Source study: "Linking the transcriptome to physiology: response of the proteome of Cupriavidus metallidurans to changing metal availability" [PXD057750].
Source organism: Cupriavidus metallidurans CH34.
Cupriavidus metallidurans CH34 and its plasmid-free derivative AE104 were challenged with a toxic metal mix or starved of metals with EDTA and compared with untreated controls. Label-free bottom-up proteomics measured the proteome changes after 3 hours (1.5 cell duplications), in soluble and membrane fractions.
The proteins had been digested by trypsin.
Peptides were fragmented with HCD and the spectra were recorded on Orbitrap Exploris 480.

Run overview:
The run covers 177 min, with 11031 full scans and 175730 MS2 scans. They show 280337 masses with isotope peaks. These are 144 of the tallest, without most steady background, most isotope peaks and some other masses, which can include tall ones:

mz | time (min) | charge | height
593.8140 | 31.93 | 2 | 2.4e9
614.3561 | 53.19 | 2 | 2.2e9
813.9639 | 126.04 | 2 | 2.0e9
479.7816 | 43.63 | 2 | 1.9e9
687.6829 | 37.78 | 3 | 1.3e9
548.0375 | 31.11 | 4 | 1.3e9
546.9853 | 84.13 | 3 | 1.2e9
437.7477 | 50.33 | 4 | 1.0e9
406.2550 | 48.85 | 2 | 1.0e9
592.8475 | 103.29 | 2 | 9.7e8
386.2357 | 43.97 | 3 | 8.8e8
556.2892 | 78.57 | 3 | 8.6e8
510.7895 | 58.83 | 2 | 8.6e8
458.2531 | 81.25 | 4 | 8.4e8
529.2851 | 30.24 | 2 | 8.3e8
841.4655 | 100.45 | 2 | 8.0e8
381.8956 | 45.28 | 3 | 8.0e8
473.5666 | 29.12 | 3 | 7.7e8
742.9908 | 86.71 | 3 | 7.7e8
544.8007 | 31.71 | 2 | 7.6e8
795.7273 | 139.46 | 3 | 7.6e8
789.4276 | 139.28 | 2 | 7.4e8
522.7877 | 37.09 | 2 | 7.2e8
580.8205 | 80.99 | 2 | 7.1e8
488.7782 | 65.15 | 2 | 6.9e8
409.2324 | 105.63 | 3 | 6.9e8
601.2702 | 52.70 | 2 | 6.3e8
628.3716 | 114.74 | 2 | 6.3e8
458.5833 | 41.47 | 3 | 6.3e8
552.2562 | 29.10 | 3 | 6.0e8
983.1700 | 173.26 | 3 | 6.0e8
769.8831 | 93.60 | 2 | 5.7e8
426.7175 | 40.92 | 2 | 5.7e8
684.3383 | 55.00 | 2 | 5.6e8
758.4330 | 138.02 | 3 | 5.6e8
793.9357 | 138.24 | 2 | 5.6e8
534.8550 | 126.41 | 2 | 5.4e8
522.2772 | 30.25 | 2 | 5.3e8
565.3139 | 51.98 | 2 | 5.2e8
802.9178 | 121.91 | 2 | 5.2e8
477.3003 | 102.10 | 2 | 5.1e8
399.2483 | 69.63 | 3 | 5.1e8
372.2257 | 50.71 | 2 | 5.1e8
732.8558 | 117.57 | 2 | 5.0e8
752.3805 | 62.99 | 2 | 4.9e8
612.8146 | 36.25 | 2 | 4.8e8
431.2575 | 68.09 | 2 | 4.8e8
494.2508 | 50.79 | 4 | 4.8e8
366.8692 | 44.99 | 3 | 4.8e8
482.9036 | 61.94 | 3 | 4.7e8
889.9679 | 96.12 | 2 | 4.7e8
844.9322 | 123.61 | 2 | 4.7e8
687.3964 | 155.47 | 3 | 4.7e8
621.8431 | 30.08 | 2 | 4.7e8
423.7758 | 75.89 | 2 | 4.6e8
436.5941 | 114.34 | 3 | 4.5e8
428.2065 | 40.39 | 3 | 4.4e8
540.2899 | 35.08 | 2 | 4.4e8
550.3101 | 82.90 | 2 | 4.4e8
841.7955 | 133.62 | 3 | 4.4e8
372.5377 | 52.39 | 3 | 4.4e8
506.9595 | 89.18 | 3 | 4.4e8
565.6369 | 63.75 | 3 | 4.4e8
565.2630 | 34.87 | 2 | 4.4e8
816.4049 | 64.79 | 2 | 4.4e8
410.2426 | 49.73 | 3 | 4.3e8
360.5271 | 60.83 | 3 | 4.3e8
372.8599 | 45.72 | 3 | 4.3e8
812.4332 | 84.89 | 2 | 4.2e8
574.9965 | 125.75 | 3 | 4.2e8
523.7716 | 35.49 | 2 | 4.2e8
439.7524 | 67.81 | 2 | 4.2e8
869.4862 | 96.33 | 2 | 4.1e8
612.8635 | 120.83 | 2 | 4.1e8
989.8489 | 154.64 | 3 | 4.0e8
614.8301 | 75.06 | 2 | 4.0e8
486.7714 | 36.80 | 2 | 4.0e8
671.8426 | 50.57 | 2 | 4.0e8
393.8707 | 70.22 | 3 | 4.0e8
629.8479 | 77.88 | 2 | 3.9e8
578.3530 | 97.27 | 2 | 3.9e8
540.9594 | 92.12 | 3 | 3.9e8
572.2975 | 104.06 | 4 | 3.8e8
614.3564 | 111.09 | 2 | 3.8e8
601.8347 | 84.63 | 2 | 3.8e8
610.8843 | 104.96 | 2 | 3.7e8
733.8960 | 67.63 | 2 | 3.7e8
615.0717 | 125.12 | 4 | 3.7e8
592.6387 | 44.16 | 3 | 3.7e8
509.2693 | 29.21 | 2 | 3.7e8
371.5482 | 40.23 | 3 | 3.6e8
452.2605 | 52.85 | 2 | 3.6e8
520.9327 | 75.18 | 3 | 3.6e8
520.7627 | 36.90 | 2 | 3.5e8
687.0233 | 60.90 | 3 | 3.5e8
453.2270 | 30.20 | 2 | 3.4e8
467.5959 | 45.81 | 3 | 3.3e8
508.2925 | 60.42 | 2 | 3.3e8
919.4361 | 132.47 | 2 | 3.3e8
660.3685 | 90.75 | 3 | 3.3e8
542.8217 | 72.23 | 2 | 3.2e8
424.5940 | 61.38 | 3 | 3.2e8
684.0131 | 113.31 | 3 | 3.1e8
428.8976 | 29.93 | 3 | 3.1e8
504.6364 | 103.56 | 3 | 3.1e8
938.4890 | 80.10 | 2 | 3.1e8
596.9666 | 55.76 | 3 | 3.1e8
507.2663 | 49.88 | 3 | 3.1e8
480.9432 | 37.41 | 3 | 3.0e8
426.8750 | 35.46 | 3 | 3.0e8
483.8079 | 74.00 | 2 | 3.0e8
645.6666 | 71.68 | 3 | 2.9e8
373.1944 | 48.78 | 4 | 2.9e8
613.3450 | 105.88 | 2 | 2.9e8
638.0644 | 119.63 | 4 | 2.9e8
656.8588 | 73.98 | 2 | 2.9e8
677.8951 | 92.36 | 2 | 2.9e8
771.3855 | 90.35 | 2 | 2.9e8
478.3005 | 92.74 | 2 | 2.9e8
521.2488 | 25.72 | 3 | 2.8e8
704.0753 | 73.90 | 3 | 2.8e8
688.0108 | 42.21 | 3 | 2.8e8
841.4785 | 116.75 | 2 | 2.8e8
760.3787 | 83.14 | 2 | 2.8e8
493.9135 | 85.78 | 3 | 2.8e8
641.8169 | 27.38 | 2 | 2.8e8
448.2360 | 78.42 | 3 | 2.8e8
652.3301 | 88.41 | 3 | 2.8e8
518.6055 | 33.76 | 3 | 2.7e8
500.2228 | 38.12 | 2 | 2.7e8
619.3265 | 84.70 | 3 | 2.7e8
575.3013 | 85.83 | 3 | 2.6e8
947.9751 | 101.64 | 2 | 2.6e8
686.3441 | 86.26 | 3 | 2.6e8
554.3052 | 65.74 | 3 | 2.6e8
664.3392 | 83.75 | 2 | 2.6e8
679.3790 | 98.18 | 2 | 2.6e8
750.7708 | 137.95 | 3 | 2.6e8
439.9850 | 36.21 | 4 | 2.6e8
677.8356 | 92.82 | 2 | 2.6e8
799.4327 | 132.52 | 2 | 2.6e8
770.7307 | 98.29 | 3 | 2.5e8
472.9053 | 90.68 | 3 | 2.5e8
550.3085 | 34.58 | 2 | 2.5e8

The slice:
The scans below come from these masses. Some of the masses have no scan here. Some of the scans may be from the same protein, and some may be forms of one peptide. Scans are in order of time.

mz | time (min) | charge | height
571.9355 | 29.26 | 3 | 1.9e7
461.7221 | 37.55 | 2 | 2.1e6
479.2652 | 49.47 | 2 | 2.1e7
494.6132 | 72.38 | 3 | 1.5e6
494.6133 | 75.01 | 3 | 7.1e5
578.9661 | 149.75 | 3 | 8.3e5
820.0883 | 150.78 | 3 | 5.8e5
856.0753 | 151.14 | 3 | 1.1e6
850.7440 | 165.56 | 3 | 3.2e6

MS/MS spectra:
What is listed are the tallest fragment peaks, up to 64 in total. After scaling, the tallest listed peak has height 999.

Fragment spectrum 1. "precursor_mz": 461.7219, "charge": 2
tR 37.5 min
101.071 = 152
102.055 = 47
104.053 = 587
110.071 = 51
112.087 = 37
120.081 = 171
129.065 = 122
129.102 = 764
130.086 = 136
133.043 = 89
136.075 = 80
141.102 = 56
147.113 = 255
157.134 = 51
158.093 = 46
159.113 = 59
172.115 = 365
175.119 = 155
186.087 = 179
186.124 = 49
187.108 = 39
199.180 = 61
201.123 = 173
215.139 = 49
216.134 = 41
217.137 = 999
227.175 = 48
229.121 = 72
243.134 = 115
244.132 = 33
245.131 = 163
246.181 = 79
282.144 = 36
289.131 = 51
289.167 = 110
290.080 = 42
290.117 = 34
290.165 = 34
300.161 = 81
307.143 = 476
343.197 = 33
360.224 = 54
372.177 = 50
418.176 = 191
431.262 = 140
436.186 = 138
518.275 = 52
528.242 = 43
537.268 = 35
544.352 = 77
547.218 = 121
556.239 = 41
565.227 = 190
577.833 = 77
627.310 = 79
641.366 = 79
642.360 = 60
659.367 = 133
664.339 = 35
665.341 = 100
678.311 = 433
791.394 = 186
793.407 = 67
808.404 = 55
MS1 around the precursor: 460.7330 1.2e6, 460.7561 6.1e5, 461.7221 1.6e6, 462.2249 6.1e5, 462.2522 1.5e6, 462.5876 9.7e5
Putative peptide: MLLEEC[Carbamidomethyl]K
Reliability: 99%
Lower-ranked matches: nothing close
Annotation: 217.137 -> a2 | 129.102 -> y1-H2O | 104.053 -> imm(M) | 307.143 -> y2 | 678.311 -> y5 | 147.113 -> y1 | 418.176 -> y3-H2O | 565.227 -> y4 | 791.394 -> y6 | 245.131 -> b2 | 436.186 -> y3 | 130.086 -> y1-NH3 | 547.218 -> y4-H2O | 243.134 -> int. LE | 133.043 -> imm(C(cam)) | 199.180 -> int. LL-CO | 289.131 -> y2-H2O | 372.177 -> int. LEE | 215.139 -> int. LE-CO | 227.175 -> int. LL | 102.055 -> imm(E) | 290.080 -> int. EC[Carbamidomethyl] | 290.117 -> y2-NH3

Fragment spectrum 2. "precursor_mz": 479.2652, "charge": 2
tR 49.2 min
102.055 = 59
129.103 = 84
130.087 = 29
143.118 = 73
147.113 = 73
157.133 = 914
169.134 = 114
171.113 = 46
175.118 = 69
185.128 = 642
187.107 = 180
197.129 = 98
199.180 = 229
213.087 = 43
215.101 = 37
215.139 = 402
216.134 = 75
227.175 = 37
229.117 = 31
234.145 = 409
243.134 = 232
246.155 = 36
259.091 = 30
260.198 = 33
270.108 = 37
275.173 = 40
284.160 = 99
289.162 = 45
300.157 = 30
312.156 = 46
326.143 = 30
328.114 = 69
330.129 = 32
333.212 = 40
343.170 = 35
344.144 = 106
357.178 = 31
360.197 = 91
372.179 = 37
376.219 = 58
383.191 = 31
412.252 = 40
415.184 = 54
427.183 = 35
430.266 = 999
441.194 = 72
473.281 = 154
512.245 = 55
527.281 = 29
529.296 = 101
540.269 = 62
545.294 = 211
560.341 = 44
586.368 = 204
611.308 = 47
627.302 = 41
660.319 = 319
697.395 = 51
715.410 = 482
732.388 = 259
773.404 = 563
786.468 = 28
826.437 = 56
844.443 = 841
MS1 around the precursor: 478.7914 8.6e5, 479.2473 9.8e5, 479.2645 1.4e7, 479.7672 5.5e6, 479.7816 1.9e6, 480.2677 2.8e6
Putative peptide: IALDDPVSK
Reliability: 99%
Lower-ranked matches: nothing close
Annotation: 430.266 -> y4 | 157.133 -> a2 | 844.443 -> y8 | 185.128 -> b2 | 773.404 -> y7 | 234.145 -> y2 | 660.319 -> y6 | 545.294 -> y5 | 187.107 -> int. VS | 169.134 -> int. PV-CO | 344.144 -> int. LDD | 284.160 -> int. PVS | 197.129 -> int. PV | 129.103 -> y1-H2O | 216.134 -> y2-H2O | 147.113 -> y1 | 328.114 -> int. DDP | 826.437 -> y8-H2O | 415.184 -> int. ALDD | 312.156 -> int. DPV | 213.087 -> int. DP | 333.212 -> y3 | 412.252 -> y4-H2O | 427.183 -> int. DDPV | 229.117 -> int. LD | 300.157 -> int. ALD | 527.281 -> y5-H2O | 130.087 -> y1-NH3
Likely also present: IEELLNAR [z=2] - 175.118 -> y1 | 243.134 -> b2 | 246.155 -> y2 | 360.197 -> y3 | 372.179 -> b3 | 473.281 -> y4 | 586.368 -> y5 | 715.410 -> y6

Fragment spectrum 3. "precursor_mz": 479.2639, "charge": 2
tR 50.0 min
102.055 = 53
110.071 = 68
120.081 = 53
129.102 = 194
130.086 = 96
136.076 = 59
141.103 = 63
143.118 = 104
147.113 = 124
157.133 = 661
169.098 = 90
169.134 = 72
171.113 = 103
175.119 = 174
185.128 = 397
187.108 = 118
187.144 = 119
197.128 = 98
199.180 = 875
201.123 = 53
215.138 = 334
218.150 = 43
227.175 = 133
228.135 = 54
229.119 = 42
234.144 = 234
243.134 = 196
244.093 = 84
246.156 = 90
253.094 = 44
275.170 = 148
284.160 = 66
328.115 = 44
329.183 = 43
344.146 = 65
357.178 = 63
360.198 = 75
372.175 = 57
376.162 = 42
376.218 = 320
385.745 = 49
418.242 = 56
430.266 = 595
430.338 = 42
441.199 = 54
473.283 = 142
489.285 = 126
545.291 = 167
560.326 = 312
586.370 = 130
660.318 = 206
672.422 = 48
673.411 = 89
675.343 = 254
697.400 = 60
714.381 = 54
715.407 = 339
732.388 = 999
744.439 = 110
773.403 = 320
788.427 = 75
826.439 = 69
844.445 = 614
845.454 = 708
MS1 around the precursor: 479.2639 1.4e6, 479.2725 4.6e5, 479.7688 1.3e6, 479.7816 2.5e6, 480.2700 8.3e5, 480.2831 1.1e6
Same precursor as scan 2. The peaks in common include scan 2's b2, y1, y2, y4, y5, y6, y7 and y8.
Putative peptide: IALDDPVSK
Reliability: 99%
Lower-ranked matches: nothing close
Annotation: 157.133 -> a2 | 844.445 -> y8 | 430.266 -> y4 | 185.128 -> b2 | 773.403 -> y7 | 234.144 -> y2 | 660.318 -> y6 | 129.102 -> y1-H2O | 545.291 -> y5 | 147.113 -> y1 | 130.086 -> y1-NH3 | 284.160 -> int. PVS | 344.146 -> int. LDD | 441.199 -> int. LDDP | 328.115 -> int. DDP

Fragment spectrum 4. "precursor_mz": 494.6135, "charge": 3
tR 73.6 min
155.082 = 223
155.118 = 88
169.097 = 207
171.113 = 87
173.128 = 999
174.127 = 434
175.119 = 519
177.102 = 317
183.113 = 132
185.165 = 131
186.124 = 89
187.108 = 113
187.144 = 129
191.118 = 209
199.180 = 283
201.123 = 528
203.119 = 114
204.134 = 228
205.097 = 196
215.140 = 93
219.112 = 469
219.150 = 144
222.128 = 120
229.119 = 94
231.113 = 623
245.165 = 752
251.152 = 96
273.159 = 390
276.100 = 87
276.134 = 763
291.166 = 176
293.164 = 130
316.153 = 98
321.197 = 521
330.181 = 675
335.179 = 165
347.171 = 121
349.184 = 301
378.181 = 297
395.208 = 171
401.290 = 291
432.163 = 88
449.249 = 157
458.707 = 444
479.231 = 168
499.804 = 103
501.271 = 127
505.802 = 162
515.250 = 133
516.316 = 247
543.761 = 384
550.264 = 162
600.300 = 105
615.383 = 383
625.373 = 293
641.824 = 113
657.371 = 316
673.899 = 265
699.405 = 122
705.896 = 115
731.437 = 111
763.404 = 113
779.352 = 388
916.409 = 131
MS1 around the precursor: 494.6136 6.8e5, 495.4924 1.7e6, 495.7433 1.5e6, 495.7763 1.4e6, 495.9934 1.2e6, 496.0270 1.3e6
Putative peptide: APARPM[Oxidation]QVVDLLR
Reliability: 90%
Lower-ranked matches: nothing close
Annotation: 175.119 -> y1 | 615.383 -> y5 | 657.371 -> y11^2 | 625.373 -> y11-CH4SO^2 | 401.290 -> y3 | 673.899 -> y12-CH4SO^2 | 516.316 -> y4 | 169.097 -> b2 | 222.128 -> b3-H2O | 705.896 -> y12^2
Likely also present: RC[Carbamidomethyl]DYALHLGLTEAGMGSK [z=4] - 291.166 -> y3 | 432.163 -> b3 | 479.231 -> y5 | 550.264 -> y6 | 779.352 -> b6 | 916.409 -> b7

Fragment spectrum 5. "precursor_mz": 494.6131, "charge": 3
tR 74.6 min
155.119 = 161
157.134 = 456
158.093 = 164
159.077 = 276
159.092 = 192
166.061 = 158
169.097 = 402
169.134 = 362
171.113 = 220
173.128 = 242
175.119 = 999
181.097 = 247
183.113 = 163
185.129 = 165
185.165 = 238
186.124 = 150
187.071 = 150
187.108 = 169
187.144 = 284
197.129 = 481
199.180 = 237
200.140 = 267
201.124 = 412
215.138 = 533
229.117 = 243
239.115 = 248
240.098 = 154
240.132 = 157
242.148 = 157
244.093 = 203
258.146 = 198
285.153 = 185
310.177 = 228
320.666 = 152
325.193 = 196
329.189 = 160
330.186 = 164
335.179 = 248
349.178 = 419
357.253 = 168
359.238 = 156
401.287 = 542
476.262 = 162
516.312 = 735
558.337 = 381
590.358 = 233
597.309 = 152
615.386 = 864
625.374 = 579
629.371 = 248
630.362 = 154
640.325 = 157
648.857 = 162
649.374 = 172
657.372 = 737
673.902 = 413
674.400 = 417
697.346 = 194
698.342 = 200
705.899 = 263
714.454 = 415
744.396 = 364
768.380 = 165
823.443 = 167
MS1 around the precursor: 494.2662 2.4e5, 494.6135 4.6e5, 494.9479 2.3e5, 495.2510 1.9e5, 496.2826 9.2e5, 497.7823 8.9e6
Same precursor as scan 4. The peaks in common include that scan's b2, y1, y3, y4, y5, y11^2 and y12^2.
Putative peptide: APARPM[Oxidation]QVVDLLR
Reliability: 99%
Lower-ranked matches: nothing close
Annotation: 175.119 -> y1 | 615.386 -> y5 | 657.372 -> y11^2 | 516.312 -> y4 | 625.374 -> y11-CH4SO^2 | 401.287 -> y3 | 674.400 -> y12-CH4SO^2 13C | 714.454 -> y6 | 673.902 -> y12-CH4SO^2 | 169.097 -> b2 | 705.899 -> y12^2 | 697.346 -> int. PARPM[Oxidation]Q | 768.380 -> b7 | 158.093 -> y1-NH3 | 648.857 -> y11-NH3^2 | 476.262 -> b5-NH3 | 240.132 -> b3 | 640.325 -> b6 | 320.666 -> b6^2

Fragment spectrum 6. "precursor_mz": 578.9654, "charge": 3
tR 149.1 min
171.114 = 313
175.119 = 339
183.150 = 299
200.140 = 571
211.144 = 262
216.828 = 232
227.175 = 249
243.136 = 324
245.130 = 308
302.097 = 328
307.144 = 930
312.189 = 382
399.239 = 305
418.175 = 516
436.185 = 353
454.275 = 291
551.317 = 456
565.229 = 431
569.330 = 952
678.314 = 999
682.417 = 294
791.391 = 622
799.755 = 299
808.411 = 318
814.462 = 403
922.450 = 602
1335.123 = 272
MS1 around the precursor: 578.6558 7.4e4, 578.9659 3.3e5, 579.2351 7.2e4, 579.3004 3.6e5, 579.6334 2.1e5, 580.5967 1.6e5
Compared with scan 1, the neutral mass is about 812.45 Da heavier. Recurring here: scan 1's y2, y3, y4, y5 and y6.
Putative peptide: PITSVAIMMLLEEC[Carbamidomethyl]K
Reliability: 99%
Lower-ranked matches: nothing close
Annotation: 678.314 -> y5 | 569.330 -> b6 | 307.144 -> y2 | 791.391 -> y6 | 922.450 -> y7 | 418.175 -> y3-H2O | 551.317 -> b6-H2O | 565.229 -> y4 | 312.189 -> b3 | 436.185 -> y3 | 243.136 -> int. LE | 171.114 -> int. VA | 245.130 -> int. IM | 183.150 -> a2 | 682.417 -> b7 | 211.144 -> b2 | 227.175 -> int. LL

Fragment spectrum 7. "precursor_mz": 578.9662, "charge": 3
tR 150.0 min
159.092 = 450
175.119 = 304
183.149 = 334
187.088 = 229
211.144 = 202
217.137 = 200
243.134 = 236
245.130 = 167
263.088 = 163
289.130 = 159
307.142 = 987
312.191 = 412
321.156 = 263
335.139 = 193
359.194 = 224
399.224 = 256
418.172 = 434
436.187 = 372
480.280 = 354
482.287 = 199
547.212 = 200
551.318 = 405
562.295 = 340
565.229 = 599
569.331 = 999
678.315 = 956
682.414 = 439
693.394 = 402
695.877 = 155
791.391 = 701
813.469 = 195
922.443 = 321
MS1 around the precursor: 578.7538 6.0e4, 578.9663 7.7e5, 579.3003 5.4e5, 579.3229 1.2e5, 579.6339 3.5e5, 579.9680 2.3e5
The same precursor as scan 6. Shared peaks include that scan's b6, b7, y2, y3, y4, y5, y6 and y7.
Putative peptide: PITSVAIMMLLEEC[Carbamidomethyl]K
Reliability: 99%
Lower-ranked matches: nothing close
Annotation: 569.331 -> b6 | 307.142 -> y2 | 678.315 -> y5 | 791.391 -> y6 | 565.229 -> y4 | 682.414 -> b7 | 418.172 -> y3-H2O | 312.191 -> b3 | 551.318 -> b6-H2O | 436.187 -> y3 | 480.280 -> b5-H2O | 183.149 -> a2 | 922.443 -> y7 | 399.224 -> b4 | 243.134 -> int. LE | 359.194 -> int. TSVA | 211.144 -> b2 | 547.212 -> y4-H2O | 217.137 -> int. IM-CO | 813.469 -> b8 | 245.130 -> int. IM | 263.088 -> int. MM

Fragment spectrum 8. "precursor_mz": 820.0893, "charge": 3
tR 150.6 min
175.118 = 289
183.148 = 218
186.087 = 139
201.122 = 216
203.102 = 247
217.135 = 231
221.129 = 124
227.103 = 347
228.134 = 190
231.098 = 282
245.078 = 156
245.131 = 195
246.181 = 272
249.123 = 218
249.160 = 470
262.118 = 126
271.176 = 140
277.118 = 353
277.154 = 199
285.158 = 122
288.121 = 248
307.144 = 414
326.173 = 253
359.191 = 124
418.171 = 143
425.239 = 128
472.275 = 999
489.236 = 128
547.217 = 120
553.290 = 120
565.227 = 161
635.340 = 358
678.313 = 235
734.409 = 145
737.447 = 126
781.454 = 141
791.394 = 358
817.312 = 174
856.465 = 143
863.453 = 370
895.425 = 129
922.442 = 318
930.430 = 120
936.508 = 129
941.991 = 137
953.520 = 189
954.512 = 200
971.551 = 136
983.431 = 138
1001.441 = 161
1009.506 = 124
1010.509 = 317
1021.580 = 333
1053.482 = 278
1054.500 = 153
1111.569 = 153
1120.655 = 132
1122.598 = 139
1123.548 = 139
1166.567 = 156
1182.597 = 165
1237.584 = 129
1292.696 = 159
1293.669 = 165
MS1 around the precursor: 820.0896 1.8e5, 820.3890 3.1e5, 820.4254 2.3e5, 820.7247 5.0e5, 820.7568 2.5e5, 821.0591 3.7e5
Compared with scan 7, the neutral mass is about 723.37 Da heavier. Recurring here: scan 7's y2, y4, y5, y6 and y7. Shifted by that mass: scan 7's b4 to 1122.598 (b10 here), b6 to 1292.696 (b12 here).
Putative peptide: IYSMTKPITSVAIMMLLEEC[Carbamidomethyl]K
Reliability: 99%
Lower-ranked matches: nothing close
Annotation: 249.160 -> a2 | 307.144 -> y2 | 791.394 -> y6 | 922.442 -> y7 | 1053.482 -> y8 | 678.313 -> y5 | 277.154 -> b2 | 565.227 -> y4 | 1292.696 -> b12 | 1166.567 -> y9 | 418.171 -> y3-H2O | 1122.598 -> b10 | 1237.584 -> y10 | 359.191 -> int. TSVA | 553.290 -> b10-NH3^2 | 547.217 -> y4-H2O
Likely also present: TEGVADDELAFEATFEVYPEVK [z=3] - 231.098 -> b2 | 246.181 -> y2 | 288.121 -> b3 | 472.275 -> y4 | 635.340 -> y5 | 734.409 -> y6 | 863.453 -> y7 | 1001.441 -> b10 | 1111.569 -> y9

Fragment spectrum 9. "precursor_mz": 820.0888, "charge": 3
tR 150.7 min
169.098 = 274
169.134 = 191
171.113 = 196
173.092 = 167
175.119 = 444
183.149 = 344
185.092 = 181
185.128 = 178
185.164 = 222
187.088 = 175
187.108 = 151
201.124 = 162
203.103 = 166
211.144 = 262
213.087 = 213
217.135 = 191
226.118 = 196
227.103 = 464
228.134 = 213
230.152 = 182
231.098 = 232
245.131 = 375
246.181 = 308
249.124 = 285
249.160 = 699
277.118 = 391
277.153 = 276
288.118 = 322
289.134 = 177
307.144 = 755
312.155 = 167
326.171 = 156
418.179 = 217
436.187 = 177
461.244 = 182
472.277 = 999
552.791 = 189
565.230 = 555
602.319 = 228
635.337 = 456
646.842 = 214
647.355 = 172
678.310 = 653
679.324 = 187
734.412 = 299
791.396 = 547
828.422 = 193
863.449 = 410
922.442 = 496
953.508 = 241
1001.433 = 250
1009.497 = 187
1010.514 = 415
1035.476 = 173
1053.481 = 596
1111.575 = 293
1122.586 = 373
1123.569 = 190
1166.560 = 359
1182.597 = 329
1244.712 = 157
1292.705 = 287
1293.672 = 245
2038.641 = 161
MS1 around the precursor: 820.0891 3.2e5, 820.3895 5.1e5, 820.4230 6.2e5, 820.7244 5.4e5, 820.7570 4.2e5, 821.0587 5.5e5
Same precursor as scan 8 and at about the same time. The peaks in common include scan 8's b12, y2, y4, y5, y6, y7, y8 and y9.
Putative peptide: IYSMTKPITSVAIMMLLEEC[Carbamidomethyl]K
Reliability: 99%
Lower-ranked matches: nothing close
Annotation: 307.144 -> y2 | 249.160 -> a2 | 678.310 -> y5 | 1053.481 -> y8 | 565.230 -> y4 | 791.396 -> y6 | 922.442 -> y7 | 1122.586 -> b10 | 1166.560 -> y9 | 1292.705 -> b12 | 277.153 -> b2 | 602.319 -> b11-H2O^2 | 418.179 -> y3-H2O | 646.842 -> b12^2 | 552.791 -> b10-H2O^2 | 436.187 -> y3 | 289.134 -> y2-H2O | 1035.476 -> y8-H2O
Likely also present: TEGVADDELAFEATFEVYPEVK [z=3] - 231.098 -> b2 | 246.181 -> y2 | 288.118 -> b3 | 472.277 -> y4 | 635.337 -> y5 | 734.412 -> y6 | 863.449 -> y7 | 1010.514 -> y8 | 1182.597 -> y10

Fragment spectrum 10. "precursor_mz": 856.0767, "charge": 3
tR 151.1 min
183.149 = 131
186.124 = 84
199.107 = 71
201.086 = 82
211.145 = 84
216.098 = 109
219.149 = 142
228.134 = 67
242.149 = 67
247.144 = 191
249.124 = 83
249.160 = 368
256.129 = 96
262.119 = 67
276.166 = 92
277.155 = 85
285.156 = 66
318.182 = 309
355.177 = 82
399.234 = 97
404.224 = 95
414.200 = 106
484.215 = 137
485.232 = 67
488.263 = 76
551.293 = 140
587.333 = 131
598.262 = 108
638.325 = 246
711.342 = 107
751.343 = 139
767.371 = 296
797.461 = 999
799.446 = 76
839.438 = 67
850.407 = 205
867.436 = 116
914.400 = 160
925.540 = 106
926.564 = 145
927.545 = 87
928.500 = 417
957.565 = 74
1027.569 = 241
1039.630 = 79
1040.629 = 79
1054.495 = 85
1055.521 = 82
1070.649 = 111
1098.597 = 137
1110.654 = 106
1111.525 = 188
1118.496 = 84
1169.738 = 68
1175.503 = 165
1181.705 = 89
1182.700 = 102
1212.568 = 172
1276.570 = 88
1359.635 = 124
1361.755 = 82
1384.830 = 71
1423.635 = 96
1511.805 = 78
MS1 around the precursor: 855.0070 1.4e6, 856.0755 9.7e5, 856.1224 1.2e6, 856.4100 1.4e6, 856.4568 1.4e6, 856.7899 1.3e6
Putative peptide: YIPAWENLGVFTGGFM[Oxidation]ESFQTR
Reliability: 99%
Lower-ranked matches: nothing close
Annotation: 249.160 -> a2 | 767.371 -> y6 | 638.325 -> y5 | 850.407 -> precursor-NH3^3 | 1212.568 -> y11-CH4SO | 1175.503 -> y10 | 914.400 -> y7 | 551.293 -> y4 | 484.215 -> int. PAWE | 1359.635 -> y12-CH4SO | 216.098 -> int. TGG | 598.262 -> int. PAWEN | 711.342 -> int. PAWENL | 414.200 -> int. ENLG | 1423.635 -> y12 | 404.224 -> y3 | 276.166 -> y2 | 1276.570 -> y11 | 277.155 -> b2 | 1054.495 -> y9-CH4SO | 1118.496 -> y9 | 355.177 -> int. PAW | 262.119 -> int. GGF | 285.156 -> int. NLG
Likely also present: VFALFGYVGTPTSQAVMPLVNQAR [z=3] - 247.144 -> b2 | 318.182 -> b3 | 797.461 -> y7 | 928.500 -> y8 | 1027.569 -> y9 | 1511.805 -> y14

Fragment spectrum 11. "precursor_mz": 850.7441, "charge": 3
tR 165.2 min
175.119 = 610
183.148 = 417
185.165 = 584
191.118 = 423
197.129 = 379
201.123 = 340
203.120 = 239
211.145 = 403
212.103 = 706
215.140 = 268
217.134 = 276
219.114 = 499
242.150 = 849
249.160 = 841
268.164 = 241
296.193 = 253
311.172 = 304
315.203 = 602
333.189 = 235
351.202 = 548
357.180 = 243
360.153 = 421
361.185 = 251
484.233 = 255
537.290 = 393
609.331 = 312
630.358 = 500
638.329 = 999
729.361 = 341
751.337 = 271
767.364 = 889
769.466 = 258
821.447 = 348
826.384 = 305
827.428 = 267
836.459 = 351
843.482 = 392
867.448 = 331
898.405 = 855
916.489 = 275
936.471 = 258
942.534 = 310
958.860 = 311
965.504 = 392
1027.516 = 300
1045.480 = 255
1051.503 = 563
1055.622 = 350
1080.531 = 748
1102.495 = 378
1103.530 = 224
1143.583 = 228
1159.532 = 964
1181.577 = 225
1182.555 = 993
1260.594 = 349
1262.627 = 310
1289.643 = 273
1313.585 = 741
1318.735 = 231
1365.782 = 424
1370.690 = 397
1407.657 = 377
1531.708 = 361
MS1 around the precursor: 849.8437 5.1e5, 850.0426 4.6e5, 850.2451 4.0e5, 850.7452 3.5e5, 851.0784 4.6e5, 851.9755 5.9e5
Relative to scan 10, this peptide measures about 16.00 Da lighter. Shared peaks include that scan's y5 and y6. Shifted by that mass: scan 10's y7 to 898.405, y9 to 1102.495, y12 to 1407.657.
Putative peptide: YIPAWENLGVFTGGFMESFQTR
Reliability: 90%
Lower-ranked matches: nothing close
Annotation: 638.329 -> y5 | 1159.532 -> y10 | 767.364 -> y6 | 898.405 -> y7 | 249.160 -> a2 | 175.119 -> y1 | 1102.495 -> y9 | 1407.657 -> y12 | 1045.480 -> y8 | 357.180 -> int. ENL | 1143.583 -> b10
Likely also present: SIPFDPIKDFEPIAPVATVPNVLVVNPAFPAK [z=4] - 201.123 -> b2 | 315.203 -> y3 | 630.358 -> y6 | 1055.622 -> y10 | 1289.643 -> b11 | 1365.782 -> y13

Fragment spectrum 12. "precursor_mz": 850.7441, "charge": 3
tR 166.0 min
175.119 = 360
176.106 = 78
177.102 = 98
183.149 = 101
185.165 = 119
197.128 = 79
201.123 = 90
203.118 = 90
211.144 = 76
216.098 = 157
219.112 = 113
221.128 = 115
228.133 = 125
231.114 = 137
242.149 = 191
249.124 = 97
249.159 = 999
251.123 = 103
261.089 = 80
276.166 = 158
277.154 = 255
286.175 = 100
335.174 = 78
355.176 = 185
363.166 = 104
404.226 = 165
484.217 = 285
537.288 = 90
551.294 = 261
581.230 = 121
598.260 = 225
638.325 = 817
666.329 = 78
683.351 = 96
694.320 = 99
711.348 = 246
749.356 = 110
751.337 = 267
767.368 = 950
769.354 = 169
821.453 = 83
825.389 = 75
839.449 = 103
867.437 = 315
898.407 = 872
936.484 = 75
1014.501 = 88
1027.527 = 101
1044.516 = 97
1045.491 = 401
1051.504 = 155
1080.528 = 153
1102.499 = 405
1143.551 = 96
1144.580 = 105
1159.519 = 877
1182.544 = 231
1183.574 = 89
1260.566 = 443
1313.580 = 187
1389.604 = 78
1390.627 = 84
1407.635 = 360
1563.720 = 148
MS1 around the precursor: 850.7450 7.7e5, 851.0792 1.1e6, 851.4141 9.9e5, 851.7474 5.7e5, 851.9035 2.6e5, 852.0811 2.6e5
The same precursor as scan 11. Recurring here: that scan's y1, y5, y6, y7, y9, y10 and y12.
Putative peptide: YIPAWENLGVFTGGFMESFQTR
Reliability: 99%
Lower-ranked matches: nothing close
Annotation: 249.159 -> a2 | 767.368 -> y6 | 1159.519 -> y10 | 898.407 -> y7 | 638.325 -> y5 | 1260.566 -> y11 | 1102.499 -> y9 | 175.119 -> y1 | 1407.635 -> y12 | 484.217 -> int. PAWE | 551.294 -> y4 | 277.154 -> b2 | 711.348 -> int. PAWENL | 598.260 -> int. PAWEN | 355.176 -> int. PAW | 404.226 -> y3 | 276.166 -> y2 | 216.098 -> int. TGG | 1563.720 -> y14 | 231.114 -> int. FT-H2O | 228.133 -> int. NL | 221.128 -> int. FT-CO | 749.356 -> y6-H2O | 363.166 -> int. SFQ | 183.149 -> int. IP-CO | 249.124 -> int. FT | 1044.516 -> b9 | 261.089 -> int. ME | 211.144 -> int. IP

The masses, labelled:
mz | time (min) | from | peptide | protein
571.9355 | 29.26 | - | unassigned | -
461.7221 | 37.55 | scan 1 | MLLEEC[Carbamidomethyl]K | Beta-lactamase family protein (Q1LB31)
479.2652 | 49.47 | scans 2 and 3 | IALDDPVSK | Beta-lactamase family protein (Q1LB31)
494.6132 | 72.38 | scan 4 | APARPM[Oxidation]QVVDLLR | Beta-lactamase family protein (Q1LB31)
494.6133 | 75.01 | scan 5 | APARPM[Oxidation]QVVDLLR | Beta-lactamase family protein (Q1LB31)
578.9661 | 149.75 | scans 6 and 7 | PITSVAIMMLLEEC[Carbamidomethyl]K | Beta-lactamase family protein (Q1LB31)
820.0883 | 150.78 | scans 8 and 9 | IYSMTKPITSVAIMMLLEEC[Carbamidomethyl]K | Beta-lactamase family protein (Q1LB31)
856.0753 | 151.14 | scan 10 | YIPAWENLGVFTGGFM[Oxidation]ESFQTR | Beta-lactamase family protein (Q1LB31)
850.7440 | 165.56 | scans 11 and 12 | YIPAWENLGVFTGGFMESFQTR | Beta-lactamase family protein (Q1LB31)

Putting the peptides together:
- Scans 1, 2, 3, 4, 5, 6, 7, 8, 9, 10, 11 and 12: 6 peptides of Beta-lactamase family protein (Rmet_5786, Q1LB31). These scans cover residues 71-135 of its 420 residues.